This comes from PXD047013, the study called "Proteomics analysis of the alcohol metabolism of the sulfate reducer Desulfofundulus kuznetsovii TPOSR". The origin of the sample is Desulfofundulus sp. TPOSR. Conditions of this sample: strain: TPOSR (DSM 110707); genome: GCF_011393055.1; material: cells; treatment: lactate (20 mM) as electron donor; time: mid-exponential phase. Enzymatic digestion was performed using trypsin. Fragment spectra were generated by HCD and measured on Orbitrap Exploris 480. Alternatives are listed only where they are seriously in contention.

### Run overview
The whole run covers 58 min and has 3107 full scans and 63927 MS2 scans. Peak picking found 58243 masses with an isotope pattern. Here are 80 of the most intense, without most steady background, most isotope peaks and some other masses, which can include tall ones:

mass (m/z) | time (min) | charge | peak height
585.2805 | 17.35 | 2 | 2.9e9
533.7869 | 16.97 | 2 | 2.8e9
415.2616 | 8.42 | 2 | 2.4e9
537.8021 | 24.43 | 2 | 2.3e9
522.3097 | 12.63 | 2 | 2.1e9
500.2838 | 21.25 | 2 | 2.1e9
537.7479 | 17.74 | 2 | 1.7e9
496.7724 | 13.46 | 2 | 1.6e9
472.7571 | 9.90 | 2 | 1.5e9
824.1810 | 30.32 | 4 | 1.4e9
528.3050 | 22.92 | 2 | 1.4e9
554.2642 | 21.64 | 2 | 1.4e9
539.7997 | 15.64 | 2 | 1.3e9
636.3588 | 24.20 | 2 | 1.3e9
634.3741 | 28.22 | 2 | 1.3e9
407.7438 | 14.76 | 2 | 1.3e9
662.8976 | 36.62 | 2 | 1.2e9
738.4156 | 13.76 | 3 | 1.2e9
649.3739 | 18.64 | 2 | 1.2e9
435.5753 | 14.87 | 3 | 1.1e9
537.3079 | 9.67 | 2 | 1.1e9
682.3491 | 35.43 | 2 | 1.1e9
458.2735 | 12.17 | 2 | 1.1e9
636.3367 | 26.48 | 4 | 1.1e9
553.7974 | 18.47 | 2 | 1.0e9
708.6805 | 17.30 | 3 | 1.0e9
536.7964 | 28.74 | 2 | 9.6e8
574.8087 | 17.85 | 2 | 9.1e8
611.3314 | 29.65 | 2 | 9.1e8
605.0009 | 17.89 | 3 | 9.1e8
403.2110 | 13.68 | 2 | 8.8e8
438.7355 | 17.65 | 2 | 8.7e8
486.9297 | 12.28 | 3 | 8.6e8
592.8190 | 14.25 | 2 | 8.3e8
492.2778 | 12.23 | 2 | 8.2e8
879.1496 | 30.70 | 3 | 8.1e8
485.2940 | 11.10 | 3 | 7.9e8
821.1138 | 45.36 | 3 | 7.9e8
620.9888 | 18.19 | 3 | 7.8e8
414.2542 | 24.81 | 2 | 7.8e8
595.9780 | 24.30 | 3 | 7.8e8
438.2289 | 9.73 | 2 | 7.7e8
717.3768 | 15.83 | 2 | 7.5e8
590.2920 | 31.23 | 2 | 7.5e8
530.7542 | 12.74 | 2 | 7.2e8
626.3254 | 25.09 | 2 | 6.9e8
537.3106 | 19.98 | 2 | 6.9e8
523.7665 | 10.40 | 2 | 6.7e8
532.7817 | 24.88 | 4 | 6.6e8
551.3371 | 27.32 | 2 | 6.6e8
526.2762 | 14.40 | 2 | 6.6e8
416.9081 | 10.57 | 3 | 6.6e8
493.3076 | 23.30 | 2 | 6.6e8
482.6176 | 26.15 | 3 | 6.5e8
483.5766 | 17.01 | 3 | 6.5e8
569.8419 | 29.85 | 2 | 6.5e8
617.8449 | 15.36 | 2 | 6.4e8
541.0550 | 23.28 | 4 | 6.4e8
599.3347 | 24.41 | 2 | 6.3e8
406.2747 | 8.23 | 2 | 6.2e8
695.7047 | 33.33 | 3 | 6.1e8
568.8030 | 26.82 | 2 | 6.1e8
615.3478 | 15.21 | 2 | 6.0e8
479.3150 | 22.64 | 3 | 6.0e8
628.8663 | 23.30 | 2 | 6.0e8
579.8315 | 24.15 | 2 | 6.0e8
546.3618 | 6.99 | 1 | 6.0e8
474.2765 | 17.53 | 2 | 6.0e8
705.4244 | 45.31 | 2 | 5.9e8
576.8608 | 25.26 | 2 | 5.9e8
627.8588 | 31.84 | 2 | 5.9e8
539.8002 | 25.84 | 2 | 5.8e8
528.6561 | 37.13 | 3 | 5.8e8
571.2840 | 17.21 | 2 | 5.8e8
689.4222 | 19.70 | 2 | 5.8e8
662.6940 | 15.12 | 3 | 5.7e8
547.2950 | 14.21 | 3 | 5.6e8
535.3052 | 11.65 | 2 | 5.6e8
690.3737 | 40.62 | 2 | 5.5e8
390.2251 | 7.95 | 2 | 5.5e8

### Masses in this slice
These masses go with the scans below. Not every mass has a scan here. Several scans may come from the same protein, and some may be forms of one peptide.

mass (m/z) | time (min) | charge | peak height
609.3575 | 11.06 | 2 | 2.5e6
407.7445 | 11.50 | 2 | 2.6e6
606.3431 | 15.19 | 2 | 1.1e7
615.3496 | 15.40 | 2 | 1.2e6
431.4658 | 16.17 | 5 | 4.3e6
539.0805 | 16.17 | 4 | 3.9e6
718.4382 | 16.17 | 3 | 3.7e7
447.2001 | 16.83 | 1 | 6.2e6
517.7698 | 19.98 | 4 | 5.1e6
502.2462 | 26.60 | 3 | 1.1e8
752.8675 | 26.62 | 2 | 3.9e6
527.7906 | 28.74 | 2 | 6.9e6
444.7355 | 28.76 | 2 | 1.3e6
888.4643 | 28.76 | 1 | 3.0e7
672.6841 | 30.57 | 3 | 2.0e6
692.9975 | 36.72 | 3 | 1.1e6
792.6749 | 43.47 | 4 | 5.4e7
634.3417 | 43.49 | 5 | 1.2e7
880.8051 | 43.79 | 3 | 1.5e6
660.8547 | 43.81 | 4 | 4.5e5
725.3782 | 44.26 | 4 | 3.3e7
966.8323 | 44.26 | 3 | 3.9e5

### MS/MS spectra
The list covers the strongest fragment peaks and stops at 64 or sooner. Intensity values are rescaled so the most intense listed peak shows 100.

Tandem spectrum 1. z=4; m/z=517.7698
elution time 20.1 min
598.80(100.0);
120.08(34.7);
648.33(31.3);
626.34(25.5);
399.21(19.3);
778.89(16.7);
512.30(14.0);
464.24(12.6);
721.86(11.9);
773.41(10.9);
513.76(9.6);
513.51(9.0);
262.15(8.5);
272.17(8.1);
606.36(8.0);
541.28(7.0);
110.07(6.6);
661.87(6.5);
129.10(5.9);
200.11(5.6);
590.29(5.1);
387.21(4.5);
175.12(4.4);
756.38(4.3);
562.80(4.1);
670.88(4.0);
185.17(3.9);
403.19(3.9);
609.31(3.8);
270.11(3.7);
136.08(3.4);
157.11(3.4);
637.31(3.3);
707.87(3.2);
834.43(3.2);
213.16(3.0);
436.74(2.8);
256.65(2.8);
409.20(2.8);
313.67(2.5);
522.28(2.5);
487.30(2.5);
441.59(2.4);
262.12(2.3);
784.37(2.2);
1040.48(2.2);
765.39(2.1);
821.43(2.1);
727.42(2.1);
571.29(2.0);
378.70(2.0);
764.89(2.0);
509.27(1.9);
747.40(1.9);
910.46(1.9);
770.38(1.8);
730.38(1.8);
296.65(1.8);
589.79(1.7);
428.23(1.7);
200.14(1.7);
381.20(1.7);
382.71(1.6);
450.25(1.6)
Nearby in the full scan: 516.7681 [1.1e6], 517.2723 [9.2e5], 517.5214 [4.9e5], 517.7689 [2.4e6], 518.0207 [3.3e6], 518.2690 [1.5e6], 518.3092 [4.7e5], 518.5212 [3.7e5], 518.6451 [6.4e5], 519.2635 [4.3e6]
Proposed peptides:
* RPPGREAYPGDVFNLHSR (99%)
From: ATP synthase subunit alpha (atpA, A0A1M6HP06, Desulfofundulus thermosubterraneus)
Assignments: 598.80 is b11++, 120.08 is immonium F, 648.33 is b12++, 626.34 is y5, 399.21 is y3, 778.89 is b14++, 512.30 is y4, 464.24 is b8++, 721.86 is b13++, 773.41 is y6, 513.76 is y9-H2O++, 513.51 is precursor-NH3++++, 262.15 is y2, 541.28 is b10++, 110.07 is immonium H, 200.11 is y3++, 590.29 is b11-NH3++, 387.21 is y6++, 175.12 is y1, 756.38 is y6-NH3, 609.31 is y5-NH3, 270.11 is int. PGD, 136.08 is immonium Y, 157.11 is y1-H2O, 436.74 is y7++, 256.65 is y4++, 313.67 is y5++, 262.12 is int. FN, 571.29 is y10++, 378.70 is y6-NH3++, 747.40 is b7-NH3, 910.46 is b8-NH3, 770.38 is b14-NH3++, 589.79 is b11-H2O++, 428.23 is y7-NH3++, 381.20 is y10+++, 382.71 is b7++

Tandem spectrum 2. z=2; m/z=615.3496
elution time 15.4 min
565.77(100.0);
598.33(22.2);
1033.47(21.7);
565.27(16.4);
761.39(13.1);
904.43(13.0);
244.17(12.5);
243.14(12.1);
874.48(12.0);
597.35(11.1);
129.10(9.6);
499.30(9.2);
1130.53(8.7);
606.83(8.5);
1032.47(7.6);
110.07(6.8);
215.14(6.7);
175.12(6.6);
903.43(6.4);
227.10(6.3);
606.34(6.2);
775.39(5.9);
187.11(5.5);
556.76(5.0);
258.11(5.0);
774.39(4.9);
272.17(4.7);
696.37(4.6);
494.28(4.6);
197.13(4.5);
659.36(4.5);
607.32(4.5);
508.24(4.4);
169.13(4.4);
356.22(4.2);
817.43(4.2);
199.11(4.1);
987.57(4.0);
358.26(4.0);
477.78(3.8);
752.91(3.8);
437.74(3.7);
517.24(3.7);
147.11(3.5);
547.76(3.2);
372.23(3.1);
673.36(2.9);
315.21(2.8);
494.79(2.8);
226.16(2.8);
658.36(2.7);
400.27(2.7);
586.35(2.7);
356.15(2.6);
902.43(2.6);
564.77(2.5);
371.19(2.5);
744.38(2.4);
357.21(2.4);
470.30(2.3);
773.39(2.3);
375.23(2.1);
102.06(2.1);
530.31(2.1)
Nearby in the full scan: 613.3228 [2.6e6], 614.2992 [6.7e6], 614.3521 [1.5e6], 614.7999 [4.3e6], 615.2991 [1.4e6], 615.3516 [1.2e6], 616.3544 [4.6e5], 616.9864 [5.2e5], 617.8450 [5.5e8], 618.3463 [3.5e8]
Proposed peptides:
* ELILGDRQTGK (90%)
From: ATP synthase subunit alpha (atpA, A0A1M6HP06, Desulfofundulus thermosubterraneus)
Assignments: 761.39 is y7, 243.14 is b2, 874.48 is y8, 129.10 is y1-H2O, 606.83 is precursor-NH3++, 215.14 is a2, 606.34 is precursor-H2O++, 187.11 is y2-NH3, 494.28 is y9++, 356.22 is b3, 987.57 is y9, 437.74 is y8++, 147.11 is y1, 102.06 is a1

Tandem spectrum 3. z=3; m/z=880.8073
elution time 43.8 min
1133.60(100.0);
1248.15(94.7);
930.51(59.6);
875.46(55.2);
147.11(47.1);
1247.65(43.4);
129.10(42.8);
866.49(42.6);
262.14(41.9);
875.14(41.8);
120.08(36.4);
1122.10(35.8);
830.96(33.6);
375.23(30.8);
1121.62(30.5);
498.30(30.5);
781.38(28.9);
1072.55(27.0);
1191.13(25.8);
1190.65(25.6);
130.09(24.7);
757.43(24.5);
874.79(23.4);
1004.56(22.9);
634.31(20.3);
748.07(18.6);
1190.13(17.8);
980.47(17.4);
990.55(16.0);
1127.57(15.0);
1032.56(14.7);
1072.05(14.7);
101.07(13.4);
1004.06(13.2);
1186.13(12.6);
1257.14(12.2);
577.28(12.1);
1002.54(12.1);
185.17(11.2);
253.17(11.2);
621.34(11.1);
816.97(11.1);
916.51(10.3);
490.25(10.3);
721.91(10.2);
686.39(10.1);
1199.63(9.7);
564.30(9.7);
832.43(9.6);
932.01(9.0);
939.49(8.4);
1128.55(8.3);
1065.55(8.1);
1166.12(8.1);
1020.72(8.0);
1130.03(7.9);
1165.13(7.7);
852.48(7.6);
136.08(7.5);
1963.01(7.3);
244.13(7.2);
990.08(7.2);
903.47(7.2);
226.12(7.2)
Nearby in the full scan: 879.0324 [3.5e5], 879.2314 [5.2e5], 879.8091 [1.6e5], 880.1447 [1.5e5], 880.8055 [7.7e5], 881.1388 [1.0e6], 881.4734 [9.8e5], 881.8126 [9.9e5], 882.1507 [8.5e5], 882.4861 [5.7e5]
Proposed peptides:
* LRLDLAQYRELAAFAQFGSDLDK (90%)
From: ATP synthase subunit alpha (atpA, A0A1M6HP06, Desulfofundulus thermosubterraneus)
Assignments: 1133.60 is b20++, 1248.15 is b22++ isotope, 930.51 is b16++, 147.11 is y1, 1247.65 is b22++, 129.10 is y1-H2O, 866.49 is b15++, 262.14 is y2, 120.08 is immonium F, 830.96 is b14++, 375.23 is y3, 498.30 is b4, 781.38 is y7, 1072.55 is y19++ isotope, 130.09 is y1-NH3, 757.43 is b13++, 874.79 is precursor-H2O+++, 634.31 is y6, 1190.13 is b21++, 980.47 is y9, 1032.56 is b18++, 1072.05 is y19++, 101.07 is immonium Q, 577.28 is y5, 253.17 is b2-NH3, 621.34 is b10-NH3++, 490.25 is y4, 721.91 is b12++, 686.39 is b11++, 136.08 is immonium Y, 244.13 is y2-H2O

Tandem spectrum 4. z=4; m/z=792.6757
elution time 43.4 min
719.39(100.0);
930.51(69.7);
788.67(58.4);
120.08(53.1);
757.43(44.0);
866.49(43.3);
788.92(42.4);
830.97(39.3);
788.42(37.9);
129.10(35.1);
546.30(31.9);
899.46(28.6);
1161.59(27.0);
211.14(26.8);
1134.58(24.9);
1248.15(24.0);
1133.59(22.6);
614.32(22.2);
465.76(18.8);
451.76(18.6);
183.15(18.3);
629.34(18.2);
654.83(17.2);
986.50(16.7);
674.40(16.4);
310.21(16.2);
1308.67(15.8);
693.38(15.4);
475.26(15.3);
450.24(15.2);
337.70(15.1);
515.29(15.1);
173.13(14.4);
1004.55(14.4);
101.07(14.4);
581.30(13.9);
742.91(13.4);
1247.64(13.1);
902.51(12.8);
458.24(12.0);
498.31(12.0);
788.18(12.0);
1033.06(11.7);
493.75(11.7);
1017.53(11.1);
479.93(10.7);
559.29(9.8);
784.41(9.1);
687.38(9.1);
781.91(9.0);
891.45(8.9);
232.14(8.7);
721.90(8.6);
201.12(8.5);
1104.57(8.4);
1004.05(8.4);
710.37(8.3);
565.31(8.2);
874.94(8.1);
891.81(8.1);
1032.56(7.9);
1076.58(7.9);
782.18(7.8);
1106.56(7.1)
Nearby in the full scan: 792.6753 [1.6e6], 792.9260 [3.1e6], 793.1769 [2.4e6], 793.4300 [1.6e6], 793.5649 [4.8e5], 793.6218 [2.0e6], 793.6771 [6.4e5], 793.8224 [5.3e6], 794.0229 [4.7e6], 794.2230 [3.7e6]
Against scan 3, this peptide measures about 527.27 Da heavier. Recurring here: that scan's b12++, b13++, b14++, b15++, b16++, b18++, b20++ and b22++. Moved by the same mass: that scan's y1 to 674.40 (y6 here), y3 to 902.51 (y8 here), y4 to 1017.53 (y9 here), y5 to 1104.57 (y10 here), y6 to 1161.59 (y11 here).
Proposed peptides:
* LRLDLAQYRELAAFAQFGSDLDKATQAR (90%)
From: ATP synthase subunit alpha (atpA, A0A1M6HP06, Desulfofundulus thermosubterraneus)
Assignments: 930.51 is b16++, 788.67 is precursor-NH3++++ isotope, 120.08 is immonium F, 757.43 is b13++, 866.49 is b15++, 788.92 is precursor-NH3++++ 2nd isotope, 830.97 is b14++, 788.42 is precursor-NH3++++, 546.30 is y5, 1161.59 is y11, 1133.59 is b20++, 451.76 is y8++, 654.83 is y12++, 674.40 is y6, 1308.67 is y12, 475.26 is y4, 337.70 is y6++, 1004.55 is b17++ isotope, 101.07 is immonium Q, 581.30 is y11++, 1247.64 is b22++, 902.51 is y8, 458.24 is y4-NH3, 498.31 is b4, 788.18 is precursor-H2O++++, 1033.06 is b18++ isotope, 1017.53 is y9, 721.90 is b12++, 1104.57 is y10, 1004.05 is b17++, 1032.56 is b18++

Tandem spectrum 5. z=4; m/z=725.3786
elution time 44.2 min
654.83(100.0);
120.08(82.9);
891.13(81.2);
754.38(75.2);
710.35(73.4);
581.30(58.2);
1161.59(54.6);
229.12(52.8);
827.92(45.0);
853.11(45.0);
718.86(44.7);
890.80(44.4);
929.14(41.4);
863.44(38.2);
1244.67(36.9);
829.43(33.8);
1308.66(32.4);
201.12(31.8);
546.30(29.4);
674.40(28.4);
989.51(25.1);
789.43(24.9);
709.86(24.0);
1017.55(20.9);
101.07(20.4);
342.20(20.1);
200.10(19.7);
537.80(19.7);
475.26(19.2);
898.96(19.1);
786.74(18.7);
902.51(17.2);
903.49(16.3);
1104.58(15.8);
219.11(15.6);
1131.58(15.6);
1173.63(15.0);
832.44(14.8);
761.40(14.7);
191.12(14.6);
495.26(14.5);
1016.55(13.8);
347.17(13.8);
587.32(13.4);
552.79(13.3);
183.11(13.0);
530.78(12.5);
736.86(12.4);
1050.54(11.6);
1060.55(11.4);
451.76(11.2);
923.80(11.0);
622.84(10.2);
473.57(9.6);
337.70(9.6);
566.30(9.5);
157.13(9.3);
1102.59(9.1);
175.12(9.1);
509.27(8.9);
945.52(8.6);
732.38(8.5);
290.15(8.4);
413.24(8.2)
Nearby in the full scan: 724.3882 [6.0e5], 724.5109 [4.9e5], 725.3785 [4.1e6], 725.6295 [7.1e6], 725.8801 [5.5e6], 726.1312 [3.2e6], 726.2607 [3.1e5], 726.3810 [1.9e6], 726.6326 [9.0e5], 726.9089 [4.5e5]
Against scan 4, the neutral mass is about 269.19 Da lighter. Recurring here: that scan's y8, y8++, y9, y10, y11, y11++, y12 and y12++. Shifted by that mass, divided by the ion's charge: scan 4's b4 to 229.12 (b2 here), b12++ to 587.32 (b10++ here), b13++ to 622.84 (b11++ here).
Proposed peptides:
* LDLAQYRELAAFAQFGSDLDKATQAR (99%)
From: ATP synthase subunit alpha (atpA, A0A1M6HP06, Desulfofundulus thermosubterraneus)
Assignments: 654.83 is y12++, 120.08 is immonium F, 891.13 is y24+++ isotope, 754.38 is y14++, 710.35 is y13-NH3++, 581.30 is y11++, 1161.59 is y11, 229.12 is b2, 827.92 is y15++, 853.11 is y23+++, 718.86 is y13++, 890.80 is y24+++, 929.14 is y25+++, 863.44 is y16++, 1244.67 is b11, 829.43 is y22+++, 1308.66 is y12, 201.12 is a2, 546.30 is y5, 674.40 is y6, 989.51 is b8, 789.43 is y7, 709.86 is y13-H2O++, 1017.55 is y9, 101.07 is immonium Q, 342.20 is b3, 200.10 is int. AQ, 475.26 is y4, 898.96 is y17++, 786.74 is y21+++, 902.51 is y8, 1104.58 is y10, 219.11 is int. AF, 1173.63 is b10, 191.12 is int. AF-CO, 495.26 is b8++, 347.17 is int. FAQ, 587.32 is b10++, 552.79 is y10++, 451.76 is y8++, 622.84 is b11++, 337.70 is y6++, 1102.59 is b9, 175.12 is y1, 509.27 is y9++, 732.38 is y20+++, 290.15 is int. AAF, 413.24 is b4

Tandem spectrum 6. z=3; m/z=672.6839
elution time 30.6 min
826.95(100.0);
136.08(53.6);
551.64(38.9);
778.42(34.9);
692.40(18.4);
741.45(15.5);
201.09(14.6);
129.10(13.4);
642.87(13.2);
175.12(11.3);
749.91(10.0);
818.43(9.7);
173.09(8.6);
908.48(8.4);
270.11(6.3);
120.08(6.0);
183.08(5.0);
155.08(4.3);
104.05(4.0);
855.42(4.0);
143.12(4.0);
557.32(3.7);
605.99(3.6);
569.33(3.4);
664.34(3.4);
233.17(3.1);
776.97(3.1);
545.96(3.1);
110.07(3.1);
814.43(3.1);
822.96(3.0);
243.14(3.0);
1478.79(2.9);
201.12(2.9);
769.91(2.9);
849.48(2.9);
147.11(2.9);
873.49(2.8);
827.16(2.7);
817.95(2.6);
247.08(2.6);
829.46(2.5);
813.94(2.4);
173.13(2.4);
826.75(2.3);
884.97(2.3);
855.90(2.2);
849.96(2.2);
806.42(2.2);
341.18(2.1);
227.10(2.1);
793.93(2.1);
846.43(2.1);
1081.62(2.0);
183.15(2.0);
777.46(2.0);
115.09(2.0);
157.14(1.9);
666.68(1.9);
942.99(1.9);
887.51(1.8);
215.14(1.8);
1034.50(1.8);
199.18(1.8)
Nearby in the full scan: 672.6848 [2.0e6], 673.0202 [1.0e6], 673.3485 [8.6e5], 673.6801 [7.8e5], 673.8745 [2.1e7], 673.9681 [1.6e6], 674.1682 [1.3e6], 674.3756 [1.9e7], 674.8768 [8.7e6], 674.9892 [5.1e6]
Proposed peptides:
* EAYPGDVFNLHSRLLER (99%)
From: ATP synthase subunit alpha (atpA, A0A1M6HP06, Desulfofundulus thermosubterraneus)
Assignments: 826.95 is y14++, 136.08 is immonium Y, 551.64 is y14+++, 778.42 is y13++, 692.40 is y11++, 201.09 is b2, 642.87 is y10++, 175.12 is y1, 749.91 is y12++, 818.43 is y14-NH3++, 173.09 is a2, 908.48 is y15++, 270.11 is int. PGD, 120.08 is immonium F, 183.08 is b2-H2O, 155.08 is int. PG, 605.99 is y15+++, 569.33 is y9++, 110.07 is immonium H, 243.14 is int. LE, 769.91 is y13-NH3++, 817.95 is y14-H2O++, 666.68 is precursor-H2O+++, 215.14 is int. LE-CO

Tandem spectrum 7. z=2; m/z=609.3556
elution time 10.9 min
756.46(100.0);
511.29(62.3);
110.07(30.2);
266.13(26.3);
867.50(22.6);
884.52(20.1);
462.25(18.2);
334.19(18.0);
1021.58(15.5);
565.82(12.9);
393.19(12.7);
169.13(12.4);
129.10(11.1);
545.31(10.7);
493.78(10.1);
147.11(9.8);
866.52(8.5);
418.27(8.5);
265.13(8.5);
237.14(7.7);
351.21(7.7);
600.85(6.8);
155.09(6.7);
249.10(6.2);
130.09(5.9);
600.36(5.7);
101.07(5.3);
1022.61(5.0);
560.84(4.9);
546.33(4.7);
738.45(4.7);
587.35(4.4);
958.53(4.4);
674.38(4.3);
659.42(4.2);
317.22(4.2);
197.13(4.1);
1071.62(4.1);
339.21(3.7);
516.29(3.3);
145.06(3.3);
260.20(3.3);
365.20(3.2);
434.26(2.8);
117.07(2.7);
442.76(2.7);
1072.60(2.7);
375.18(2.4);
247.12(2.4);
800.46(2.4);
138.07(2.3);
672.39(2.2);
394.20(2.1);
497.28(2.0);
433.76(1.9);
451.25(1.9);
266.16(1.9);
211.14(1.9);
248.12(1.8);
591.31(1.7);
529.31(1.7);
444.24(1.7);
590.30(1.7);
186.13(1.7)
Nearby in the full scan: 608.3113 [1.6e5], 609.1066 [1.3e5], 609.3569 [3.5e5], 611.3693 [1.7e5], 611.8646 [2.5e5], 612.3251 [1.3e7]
Proposed peptides:
* PVHQPLQTGLK (99%)
From: ATP synthase subunit alpha (atpA, A0A1M6HP06, Desulfofundulus thermosubterraneus)
Assignments: 756.46 is y7, 511.29 is y9++, 110.07 is immonium H, 266.13 is int. HQ, 867.50 is y8-NH3, 884.52 is y8, 462.25 is b4, 334.19 is b3, 1021.58 is y9, 169.13 is a2, 129.10 is y1-H2O, 147.11 is y1, 866.52 is y8-H2O, 418.27 is y4, 237.14 is int. VH, 600.85 is precursor-NH3++, 130.09 is y1-NH3, 600.36 is precursor-H2O++, 101.07 is immonium Q, 560.84 is y10++, 546.33 is y5, 738.45 is y7-H2O, 958.53 is b9, 659.42 is y6, 317.22 is y3, 197.13 is b2, 1071.62 is b10, 339.21 is int. QPL, 260.20 is y2, 365.20 is int. VHQ, 434.26 is y8-NH3++, 442.76 is y8++, 800.46 is b7, 672.39 is b6, 497.28 is int. PLQTG, 433.76 is y8-H2O++, 451.25 is b8++, 211.14 is int. PL, 529.31 is y5-NH3, 444.24 is b4-H2O

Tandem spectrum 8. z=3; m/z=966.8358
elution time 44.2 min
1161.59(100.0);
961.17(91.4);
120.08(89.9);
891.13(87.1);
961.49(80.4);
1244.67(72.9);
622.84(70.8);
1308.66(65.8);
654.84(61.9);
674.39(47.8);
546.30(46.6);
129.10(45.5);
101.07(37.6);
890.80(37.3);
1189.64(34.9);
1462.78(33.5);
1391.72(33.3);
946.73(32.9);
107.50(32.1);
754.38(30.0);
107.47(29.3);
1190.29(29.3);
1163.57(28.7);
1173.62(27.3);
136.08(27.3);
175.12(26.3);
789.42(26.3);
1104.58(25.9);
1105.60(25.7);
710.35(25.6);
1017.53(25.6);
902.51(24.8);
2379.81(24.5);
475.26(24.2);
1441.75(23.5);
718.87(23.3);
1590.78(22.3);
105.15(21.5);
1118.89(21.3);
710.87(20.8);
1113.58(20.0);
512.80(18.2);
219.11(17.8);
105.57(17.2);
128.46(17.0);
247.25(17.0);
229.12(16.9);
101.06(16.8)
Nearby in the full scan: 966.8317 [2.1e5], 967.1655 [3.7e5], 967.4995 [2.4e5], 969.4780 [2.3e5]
Same neutral mass as scan 5, in a different charge state and at about the same time. The peaks in common include scan 5's y8, y9, y10, y11, y12, y12++, y13++ and y14++.
Proposed peptides:
* LDLAQYRELAAFAQFGSDLDKATQAR (99%)
From: ATP synthase subunit alpha (atpA, A0A1M6HP06, Desulfofundulus thermosubterraneus)
Assignments: 1161.59 is y11, 961.17 is precursor-NH3+++, 120.08 is immonium F, 1244.67 is b11, 622.84 is b11++, 1308.66 is y12, 654.84 is y12++, 674.39 is y6, 546.30 is y5, 101.07 is immonium Q, 1462.78 is b13, 1391.72 is b12, 754.38 is y14++, 1173.62 is b10, 136.08 is immonium Y, 175.12 is y1, 789.42 is y7, 1104.58 is y10, 710.35 is y13-NH3++, 1017.53 is y9, 902.51 is y8, 475.26 is y4, 718.87 is y13++, 219.11 is int. AF, 229.12 is b2

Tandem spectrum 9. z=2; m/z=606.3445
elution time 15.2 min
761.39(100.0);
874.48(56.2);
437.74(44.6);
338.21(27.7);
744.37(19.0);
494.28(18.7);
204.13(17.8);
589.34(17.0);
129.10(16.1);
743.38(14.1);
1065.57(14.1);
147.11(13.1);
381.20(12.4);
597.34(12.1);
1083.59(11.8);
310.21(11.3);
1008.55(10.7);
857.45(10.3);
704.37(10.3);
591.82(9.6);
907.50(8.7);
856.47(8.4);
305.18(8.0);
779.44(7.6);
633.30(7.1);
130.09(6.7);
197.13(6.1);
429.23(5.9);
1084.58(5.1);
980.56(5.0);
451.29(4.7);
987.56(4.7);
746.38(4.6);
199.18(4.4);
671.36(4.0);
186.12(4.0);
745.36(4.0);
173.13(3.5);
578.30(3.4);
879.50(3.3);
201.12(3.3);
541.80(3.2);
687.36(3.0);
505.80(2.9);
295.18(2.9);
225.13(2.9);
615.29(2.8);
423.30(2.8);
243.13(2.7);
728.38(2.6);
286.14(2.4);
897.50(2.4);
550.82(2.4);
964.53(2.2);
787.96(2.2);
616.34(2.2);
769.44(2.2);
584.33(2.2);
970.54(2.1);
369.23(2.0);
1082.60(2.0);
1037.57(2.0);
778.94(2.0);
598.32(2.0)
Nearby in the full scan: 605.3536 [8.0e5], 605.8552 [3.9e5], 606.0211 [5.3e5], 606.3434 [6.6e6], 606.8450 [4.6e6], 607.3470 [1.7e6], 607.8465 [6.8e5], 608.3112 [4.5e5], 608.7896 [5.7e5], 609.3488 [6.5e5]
Relative to scan 2, this peptide measures about 18.01 Da lighter. Shared peaks include scan 2's y1, y7, y8, y8++, y9 and y9++. Moved by the same mass: that scan's b2 to 225.13, b3 to 338.21.
Proposed peptides:
* (-18.01)-ELILGDRQTGK (75%)
From: ATP synthase subunit alpha (atpA, A0A1M6HP06, Desulfofundulus thermosubterraneus), if the peptide is right
Assignments: 761.39 is y7, 874.48 is y8, 437.74 is y8++, 338.21 is b3, 744.37 is y7-NH3, 494.28 is y9++, 204.13 is y2, 589.34 is y5, 129.10 is y1-H2O, 743.38 is y7-H2O, 1065.57 is b10, 147.11 is y1, 381.20 is y7++, 597.34 is precursor-H2O++, 310.21 is a3, 1008.55 is b9, 857.45 is y8-NH3, 704.37 is y6, 907.50 is b8, 856.47 is y8-H2O, 305.18 is y3, 779.44 is b7, 130.09 is y1-NH3, 197.13 is a2, 429.23 is y8-NH3++, 980.56 is a9, 451.29 is b4, 987.56 is y9, 186.12 is y2-H2O, 879.50 is a8, 295.18 is y5++, 225.13 is b2, 423.30 is a4, 286.14 is int. LGD, 970.54 is y9-NH3, 1037.57 is a10

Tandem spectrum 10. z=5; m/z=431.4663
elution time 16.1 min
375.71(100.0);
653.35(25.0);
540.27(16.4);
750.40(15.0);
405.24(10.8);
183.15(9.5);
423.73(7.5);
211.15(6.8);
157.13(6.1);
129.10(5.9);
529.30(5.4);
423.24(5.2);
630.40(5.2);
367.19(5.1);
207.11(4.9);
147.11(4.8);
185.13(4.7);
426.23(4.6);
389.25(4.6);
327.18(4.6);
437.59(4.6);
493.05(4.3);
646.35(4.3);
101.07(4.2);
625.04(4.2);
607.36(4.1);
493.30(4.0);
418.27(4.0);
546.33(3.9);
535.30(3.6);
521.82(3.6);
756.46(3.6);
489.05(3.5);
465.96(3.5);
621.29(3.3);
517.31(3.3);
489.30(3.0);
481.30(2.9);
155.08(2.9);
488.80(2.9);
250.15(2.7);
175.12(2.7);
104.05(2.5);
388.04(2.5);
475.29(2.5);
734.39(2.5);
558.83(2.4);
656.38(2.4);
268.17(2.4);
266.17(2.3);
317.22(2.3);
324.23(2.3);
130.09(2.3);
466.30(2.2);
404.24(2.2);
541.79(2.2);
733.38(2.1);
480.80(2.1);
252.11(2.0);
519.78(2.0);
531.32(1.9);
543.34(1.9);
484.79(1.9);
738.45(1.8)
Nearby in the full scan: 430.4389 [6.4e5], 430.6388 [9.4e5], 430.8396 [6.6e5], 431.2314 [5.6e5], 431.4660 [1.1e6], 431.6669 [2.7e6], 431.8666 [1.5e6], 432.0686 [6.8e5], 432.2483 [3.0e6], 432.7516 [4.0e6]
Relative to scan 7, this peptide measures about 935.60 Da heavier. Shared peaks include that scan's y1, y3, y4, y5 and y7.
Proposed peptides:
* IAPGVITRKPVHQPLQTGLK (90%)
From: ATP synthase subunit alpha (atpA, A0A1M6HP06, Desulfofundulus thermosubterraneus)
Assignments: 157.13 is a2, 129.10 is y1-H2O, 529.30 is y5-NH3, 147.11 is y1, 185.13 is b2, 101.07 is immonium Q, 418.27 is y4, 546.33 is y5, 756.46 is y7, 317.22 is y3, 130.09 is y1-NH3, 738.45 is y7-H2O

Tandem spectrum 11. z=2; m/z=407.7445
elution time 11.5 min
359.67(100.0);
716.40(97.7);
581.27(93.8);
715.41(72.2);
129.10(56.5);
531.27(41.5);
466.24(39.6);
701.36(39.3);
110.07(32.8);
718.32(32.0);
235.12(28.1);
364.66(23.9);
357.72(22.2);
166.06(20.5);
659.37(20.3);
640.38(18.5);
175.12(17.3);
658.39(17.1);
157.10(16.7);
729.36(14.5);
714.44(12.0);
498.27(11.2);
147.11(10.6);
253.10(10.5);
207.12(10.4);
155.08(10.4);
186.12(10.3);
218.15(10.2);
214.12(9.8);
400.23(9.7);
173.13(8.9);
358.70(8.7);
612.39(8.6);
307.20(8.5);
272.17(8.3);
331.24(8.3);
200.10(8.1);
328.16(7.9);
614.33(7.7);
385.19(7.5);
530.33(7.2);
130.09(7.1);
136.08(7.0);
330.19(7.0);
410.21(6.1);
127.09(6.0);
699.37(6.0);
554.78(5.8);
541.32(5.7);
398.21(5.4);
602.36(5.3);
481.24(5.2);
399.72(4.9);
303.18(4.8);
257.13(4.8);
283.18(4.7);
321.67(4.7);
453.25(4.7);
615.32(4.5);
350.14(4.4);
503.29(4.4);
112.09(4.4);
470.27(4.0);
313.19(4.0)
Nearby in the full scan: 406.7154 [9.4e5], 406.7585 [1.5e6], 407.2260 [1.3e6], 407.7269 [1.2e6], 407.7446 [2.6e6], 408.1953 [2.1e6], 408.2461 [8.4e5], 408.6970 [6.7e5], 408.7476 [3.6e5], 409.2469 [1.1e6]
Proposed peptides:
* VGGAAQIKA (99%)
From: ATP synthase subunit alpha (atpA, A0A1M6HP06, Desulfofundulus thermosubterraneus)
Assignments: 715.41 is y8, 129.10 is a2, 466.24 is b6-H2O, 658.39 is y7, 157.10 is b2, 186.12 is a3, 218.15 is y2, 214.12 is b3, 331.24 is y3, 200.10 is int. GAA, 328.16 is int. GAAQ, 530.33 is y5, 257.13 is int. GGAA, 313.19 is int. AQI

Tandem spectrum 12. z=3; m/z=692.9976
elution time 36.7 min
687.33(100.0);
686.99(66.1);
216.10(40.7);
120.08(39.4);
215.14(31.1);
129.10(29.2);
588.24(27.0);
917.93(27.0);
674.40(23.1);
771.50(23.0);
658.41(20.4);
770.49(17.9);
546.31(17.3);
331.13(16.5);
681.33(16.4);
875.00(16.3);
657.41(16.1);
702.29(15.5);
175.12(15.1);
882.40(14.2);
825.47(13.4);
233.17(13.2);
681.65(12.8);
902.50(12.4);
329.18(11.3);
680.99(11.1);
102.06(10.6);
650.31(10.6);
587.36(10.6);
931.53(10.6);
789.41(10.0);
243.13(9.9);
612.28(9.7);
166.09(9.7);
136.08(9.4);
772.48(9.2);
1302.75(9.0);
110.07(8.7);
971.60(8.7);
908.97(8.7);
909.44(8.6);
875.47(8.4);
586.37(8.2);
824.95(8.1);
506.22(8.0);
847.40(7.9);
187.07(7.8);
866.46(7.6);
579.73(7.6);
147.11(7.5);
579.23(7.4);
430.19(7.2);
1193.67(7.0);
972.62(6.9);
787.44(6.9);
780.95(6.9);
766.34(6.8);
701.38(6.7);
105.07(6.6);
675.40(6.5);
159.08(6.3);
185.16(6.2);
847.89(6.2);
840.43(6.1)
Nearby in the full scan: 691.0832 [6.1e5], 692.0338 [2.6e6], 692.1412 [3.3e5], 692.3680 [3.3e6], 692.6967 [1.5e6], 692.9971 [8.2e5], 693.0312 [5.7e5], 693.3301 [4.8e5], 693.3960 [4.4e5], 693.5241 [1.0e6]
Proposed peptides:
* ELAAFAQFGSDLDKATQAR, carrying a calcium ion in place of two protons (+37.947 Da) at an undetermined site (40%)
From: ATP synthase subunit alpha (atpA, A0A1M6HP06, Desulfofundulus thermosubterraneus), if the peptide is right
Assignments: 687.33 is precursor-NH3+++, 686.99 is precursor-H2O+++, 120.08 is immonium F, 215.14 is a2, 917.93 is y17++, 674.40 is y6, 546.31 is y5, 175.12 is y1, 882.40 is y16++, 902.50 is y8, 329.18 is y6-NH3++, 102.06 is a1, 789.41 is y7, 243.13 is b2, 766.34 is b14++

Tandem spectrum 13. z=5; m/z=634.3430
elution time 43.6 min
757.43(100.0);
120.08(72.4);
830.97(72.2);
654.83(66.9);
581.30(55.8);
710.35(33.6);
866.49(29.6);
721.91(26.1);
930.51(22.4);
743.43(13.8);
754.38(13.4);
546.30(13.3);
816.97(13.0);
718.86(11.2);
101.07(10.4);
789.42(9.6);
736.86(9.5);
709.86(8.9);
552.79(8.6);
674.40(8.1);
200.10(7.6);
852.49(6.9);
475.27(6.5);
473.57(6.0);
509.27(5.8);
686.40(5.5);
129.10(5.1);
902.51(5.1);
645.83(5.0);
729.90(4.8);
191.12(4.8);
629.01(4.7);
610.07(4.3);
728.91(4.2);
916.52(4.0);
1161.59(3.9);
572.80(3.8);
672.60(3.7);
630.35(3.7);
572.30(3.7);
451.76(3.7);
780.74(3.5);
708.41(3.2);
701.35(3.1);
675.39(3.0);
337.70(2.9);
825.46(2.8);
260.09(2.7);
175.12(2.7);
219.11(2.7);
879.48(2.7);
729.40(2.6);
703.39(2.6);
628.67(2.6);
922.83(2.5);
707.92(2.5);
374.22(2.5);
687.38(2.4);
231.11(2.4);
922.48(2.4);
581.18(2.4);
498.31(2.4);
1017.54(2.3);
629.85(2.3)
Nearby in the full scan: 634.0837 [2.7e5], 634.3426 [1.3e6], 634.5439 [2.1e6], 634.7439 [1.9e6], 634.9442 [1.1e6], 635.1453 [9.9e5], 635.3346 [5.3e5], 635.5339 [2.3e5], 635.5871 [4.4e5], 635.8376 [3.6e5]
The same neutral mass as scan 4, at another charge and at about the same time. The peaks in common include scan 4's y6, y6++, y8, y8++, y9, y11, y11++ and y12++.
Proposed peptides:
* LRLDLAQYRELAAFAQFGSDLDKATQAR (99%)
From: ATP synthase subunit alpha (atpA, A0A1M6HP06, Desulfofundulus thermosubterraneus)
Assignments: 757.43 is b13++, 120.08 is immonium F, 830.97 is b14++, 654.83 is y12++, 581.30 is y11++, 710.35 is y13-NH3++, 866.49 is b15++, 721.91 is b12++, 930.51 is b16++, 754.38 is y14++, 546.30 is y5, 718.86 is y13++, 101.07 is immonium Q, 789.42 is y7, 709.86 is y13-H2O++, 552.79 is y10++, 674.40 is y6, 200.10 is int. AQ, 475.27 is y4, 509.27 is y9++, 686.40 is b11++, 902.51 is y8, 645.83 is y12-H2O++, 191.12 is int. AF-CO, 1161.59 is y11, 572.80 is y11-H2O++ isotope, 572.30 is y11-H2O++, 451.76 is y8++, 337.70 is y6++, 260.09 is int. GSD, 175.12 is y1, 219.11 is int. AF, 374.22 is y3, 498.31 is b4, 1017.54 is y9, 629.85 is b10++

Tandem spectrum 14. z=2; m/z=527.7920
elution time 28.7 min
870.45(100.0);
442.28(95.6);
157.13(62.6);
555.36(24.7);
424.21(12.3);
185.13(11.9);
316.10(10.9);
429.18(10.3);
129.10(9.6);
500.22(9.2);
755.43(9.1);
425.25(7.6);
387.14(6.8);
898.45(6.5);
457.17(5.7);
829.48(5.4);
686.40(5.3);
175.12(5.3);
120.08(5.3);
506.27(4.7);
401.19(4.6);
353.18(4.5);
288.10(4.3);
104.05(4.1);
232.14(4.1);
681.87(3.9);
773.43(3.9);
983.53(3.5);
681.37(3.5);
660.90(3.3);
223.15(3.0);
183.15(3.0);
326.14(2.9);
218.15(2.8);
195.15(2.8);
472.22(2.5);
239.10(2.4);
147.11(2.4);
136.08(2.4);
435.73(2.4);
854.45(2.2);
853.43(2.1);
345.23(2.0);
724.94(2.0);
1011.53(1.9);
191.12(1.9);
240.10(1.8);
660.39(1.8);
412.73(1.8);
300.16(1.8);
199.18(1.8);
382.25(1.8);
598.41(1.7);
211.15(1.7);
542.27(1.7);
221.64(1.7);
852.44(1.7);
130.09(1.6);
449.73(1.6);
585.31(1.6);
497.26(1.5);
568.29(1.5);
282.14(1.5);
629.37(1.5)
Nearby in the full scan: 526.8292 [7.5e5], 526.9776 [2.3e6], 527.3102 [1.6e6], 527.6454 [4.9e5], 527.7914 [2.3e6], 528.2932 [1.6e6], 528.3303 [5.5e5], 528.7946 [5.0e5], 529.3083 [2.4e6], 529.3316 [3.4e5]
Proposed peptides:
* AIDS(-18.01)MIPIGR (65%)
* AID(-18.01)SMIPIGR (25%)
The site of the modification is ambiguous.
From: ATP synthase subunit alpha (atpA, A0A1M6HP06, Desulfofundulus thermosubterraneus)
Assignments, assuming the first: 870.45 is y8, 442.28 is y4, 157.13 is a2, 555.36 is y5, 185.13 is b2, 316.10 is int. DS(-18.01)M, 429.18 is int. IDS(-18.01)M, 500.22 is b5, 755.43 is y7, 425.25 is y4-NH3, 686.40 is y6, 175.12 is y1, 104.05 is immonium M, 232.14 is y2, 983.53 is y9, 183.15 is int. IP-CO, 472.22 is a5, 435.73 is y8++, 853.43 is y8-NH3, 345.23 is y3, 300.16 is b3, 211.15 is int. IP, 852.44 is y8-H2O, 282.14 is b3-H2O

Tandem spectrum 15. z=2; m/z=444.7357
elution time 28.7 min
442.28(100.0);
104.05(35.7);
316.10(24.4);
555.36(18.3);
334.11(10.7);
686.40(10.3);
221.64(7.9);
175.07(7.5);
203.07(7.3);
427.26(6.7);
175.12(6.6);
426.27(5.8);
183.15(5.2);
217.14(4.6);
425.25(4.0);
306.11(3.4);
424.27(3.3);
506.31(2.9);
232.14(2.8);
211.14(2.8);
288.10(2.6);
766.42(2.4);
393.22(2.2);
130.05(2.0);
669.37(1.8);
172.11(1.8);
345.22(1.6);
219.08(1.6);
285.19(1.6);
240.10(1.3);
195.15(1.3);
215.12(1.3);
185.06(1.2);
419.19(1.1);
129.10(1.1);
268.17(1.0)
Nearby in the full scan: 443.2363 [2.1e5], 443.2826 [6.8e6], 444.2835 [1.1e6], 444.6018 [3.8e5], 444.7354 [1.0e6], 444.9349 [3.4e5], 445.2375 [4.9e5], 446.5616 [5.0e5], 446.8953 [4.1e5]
Proposed peptides:
* DSMIPIGR (99%)
From: ATP synthase subunit alpha (atpA, A0A1M6HP06, Desulfofundulus thermosubterraneus)
Assignments: 442.28 is y4, 104.05 is immonium M, 316.10 is b3-H2O, 555.36 is y5, 334.11 is b3, 686.40 is y6, 221.64 is y4++, 175.07 is a2, 203.07 is b2, 175.12 is y1, 183.15 is int. IP-CO, 425.25 is y4-NH3, 306.11 is a3, 424.27 is y4-H2O, 232.14 is y2, 211.14 is int. IP, 345.22 is y3, 219.08 is int. SM, 215.12 is y2-NH3, 185.06 is b2-H2O, 268.17 is int. PIG

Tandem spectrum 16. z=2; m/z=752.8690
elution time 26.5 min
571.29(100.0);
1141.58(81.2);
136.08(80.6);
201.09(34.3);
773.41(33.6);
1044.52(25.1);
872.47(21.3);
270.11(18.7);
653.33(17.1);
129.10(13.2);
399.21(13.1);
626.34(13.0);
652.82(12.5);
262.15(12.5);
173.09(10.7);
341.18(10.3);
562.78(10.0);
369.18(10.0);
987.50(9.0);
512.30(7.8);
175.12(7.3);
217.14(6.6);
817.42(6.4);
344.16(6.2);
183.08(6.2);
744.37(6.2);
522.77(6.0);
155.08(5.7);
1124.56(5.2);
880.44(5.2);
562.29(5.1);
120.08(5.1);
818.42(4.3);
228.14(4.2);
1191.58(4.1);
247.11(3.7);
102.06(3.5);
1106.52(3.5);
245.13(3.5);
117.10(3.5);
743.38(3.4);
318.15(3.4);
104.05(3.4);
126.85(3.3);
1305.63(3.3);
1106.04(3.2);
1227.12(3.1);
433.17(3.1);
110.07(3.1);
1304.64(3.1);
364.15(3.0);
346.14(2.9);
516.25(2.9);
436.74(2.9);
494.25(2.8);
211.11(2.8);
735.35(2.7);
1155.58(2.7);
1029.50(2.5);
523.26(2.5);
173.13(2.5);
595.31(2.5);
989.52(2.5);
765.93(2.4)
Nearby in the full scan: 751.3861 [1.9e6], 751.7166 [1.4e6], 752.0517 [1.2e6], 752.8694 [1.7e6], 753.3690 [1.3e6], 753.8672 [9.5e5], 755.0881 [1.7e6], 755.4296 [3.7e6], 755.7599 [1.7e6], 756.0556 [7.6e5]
Against scan 6, this peptide measures about 511.31 Da lighter. Recurring here: scan 6's b2 and y1. Moved by the same mass, divided by the ion's charge: that scan's y11++ to 436.74 (y7++ here), y12++ to 494.25 (y8++ here), y13++ to 522.77 (y9++ here), y14++ to 571.29 (y10++ here), y15++ to 652.82 (y11++ here).
Proposed peptides:
* EAYPGDVFNLHSR (99%)
From: ATP synthase subunit alpha (atpA, A0A1M6HP06, Desulfofundulus thermosubterraneus)
Assignments: 571.29 is y10++, 1141.58 is y10, 136.08 is immonium Y, 201.09 is b2, 773.41 is y6, 1044.52 is y9, 872.47 is y7, 270.11 is int. PGD, 653.33 is y11++ isotope, 399.21 is y3, 626.34 is y5, 652.82 is y11++, 262.15 is y2, 173.09 is a2, 562.78 is y10-NH3++, 369.18 is int. PGDV, 987.50 is y8, 512.30 is y4, 175.12 is y1, 183.08 is b2-H2O, 522.77 is y9++, 155.08 is int. PG, 1124.56 is y10-NH3, 562.29 is y10-H2O++, 120.08 is immonium F, 228.14 is int. NL, 102.06 is a1, 1106.52 is b10, 1305.63 is y11 isotope, 433.17 is int. YPGD, 110.07 is immonium H, 1304.64 is y11, 364.15 is b3, 346.14 is b3-H2O, 516.25 is int. PGDVF, 436.74 is y7++, 494.25 is y8++

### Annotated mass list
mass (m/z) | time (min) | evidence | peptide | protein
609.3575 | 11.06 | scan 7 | PVHQPLQTGLK | atpA
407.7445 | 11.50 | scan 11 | VGGAAQIKA | atpA
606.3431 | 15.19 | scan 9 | (-18.01)-ELILGDRQTGK (uncertain) | atpA, if the peptide is right
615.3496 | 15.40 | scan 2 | ELILGDRQTGK | atpA
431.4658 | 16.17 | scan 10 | IAPGVITRKPVHQPLQTGLK | atpA
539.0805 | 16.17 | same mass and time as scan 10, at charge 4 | IAPGVITRKPVHQPLQTGLK | atpA
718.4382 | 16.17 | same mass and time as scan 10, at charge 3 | IAPGVITRKPVHQPLQTGLK | atpA
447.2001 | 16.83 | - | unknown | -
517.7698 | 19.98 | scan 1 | RPPGREAYPGDVFNLHSR | atpA
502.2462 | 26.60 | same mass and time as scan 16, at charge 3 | EAYPGDVFNLHSR | atpA
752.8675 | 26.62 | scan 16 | EAYPGDVFNLHSR | atpA
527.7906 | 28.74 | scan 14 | AIDS(-18.01)MIPIGR (site uncertain) | atpA
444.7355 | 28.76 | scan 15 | DSMIPIGR | atpA
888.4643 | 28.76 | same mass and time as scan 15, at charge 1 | DSMIPIGR | atpA
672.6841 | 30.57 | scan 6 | EAYPGDVFNLHSRLLER | atpA
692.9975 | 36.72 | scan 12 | ELAAFAQFGSDLDKATQAR with a calcium ion in place of two protons (+37.947 Da) (unlocalised) (only a guess) | atpA, if the peptide is right
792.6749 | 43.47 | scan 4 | LRLDLAQYRELAAFAQFGSDLDKATQAR | atpA
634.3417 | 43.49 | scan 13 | LRLDLAQYRELAAFAQFGSDLDKATQAR | atpA
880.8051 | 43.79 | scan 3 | LRLDLAQYRELAAFAQFGSDLDK | atpA
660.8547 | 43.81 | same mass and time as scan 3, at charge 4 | LRLDLAQYRELAAFAQFGSDLDK | atpA
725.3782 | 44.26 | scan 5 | LDLAQYRELAAFAQFGSDLDKATQAR | atpA
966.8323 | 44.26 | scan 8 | LDLAQYRELAAFAQFGSDLDKATQAR | atpA

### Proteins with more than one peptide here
- Scans 1, 2, 3, 4, 5, 6, 7, 8, 10, 11, 13, 14, 15 and 16: 12 peptides of ATP synthase subunit alpha (atpA, A0A1M6HP06, Desulfofundulus thermosubterraneus). These scans cover residues 136-165, 169-179, 283-304, 370-378 and 386-413 of its 509 residues. Scans 9 and 12 may belong here too.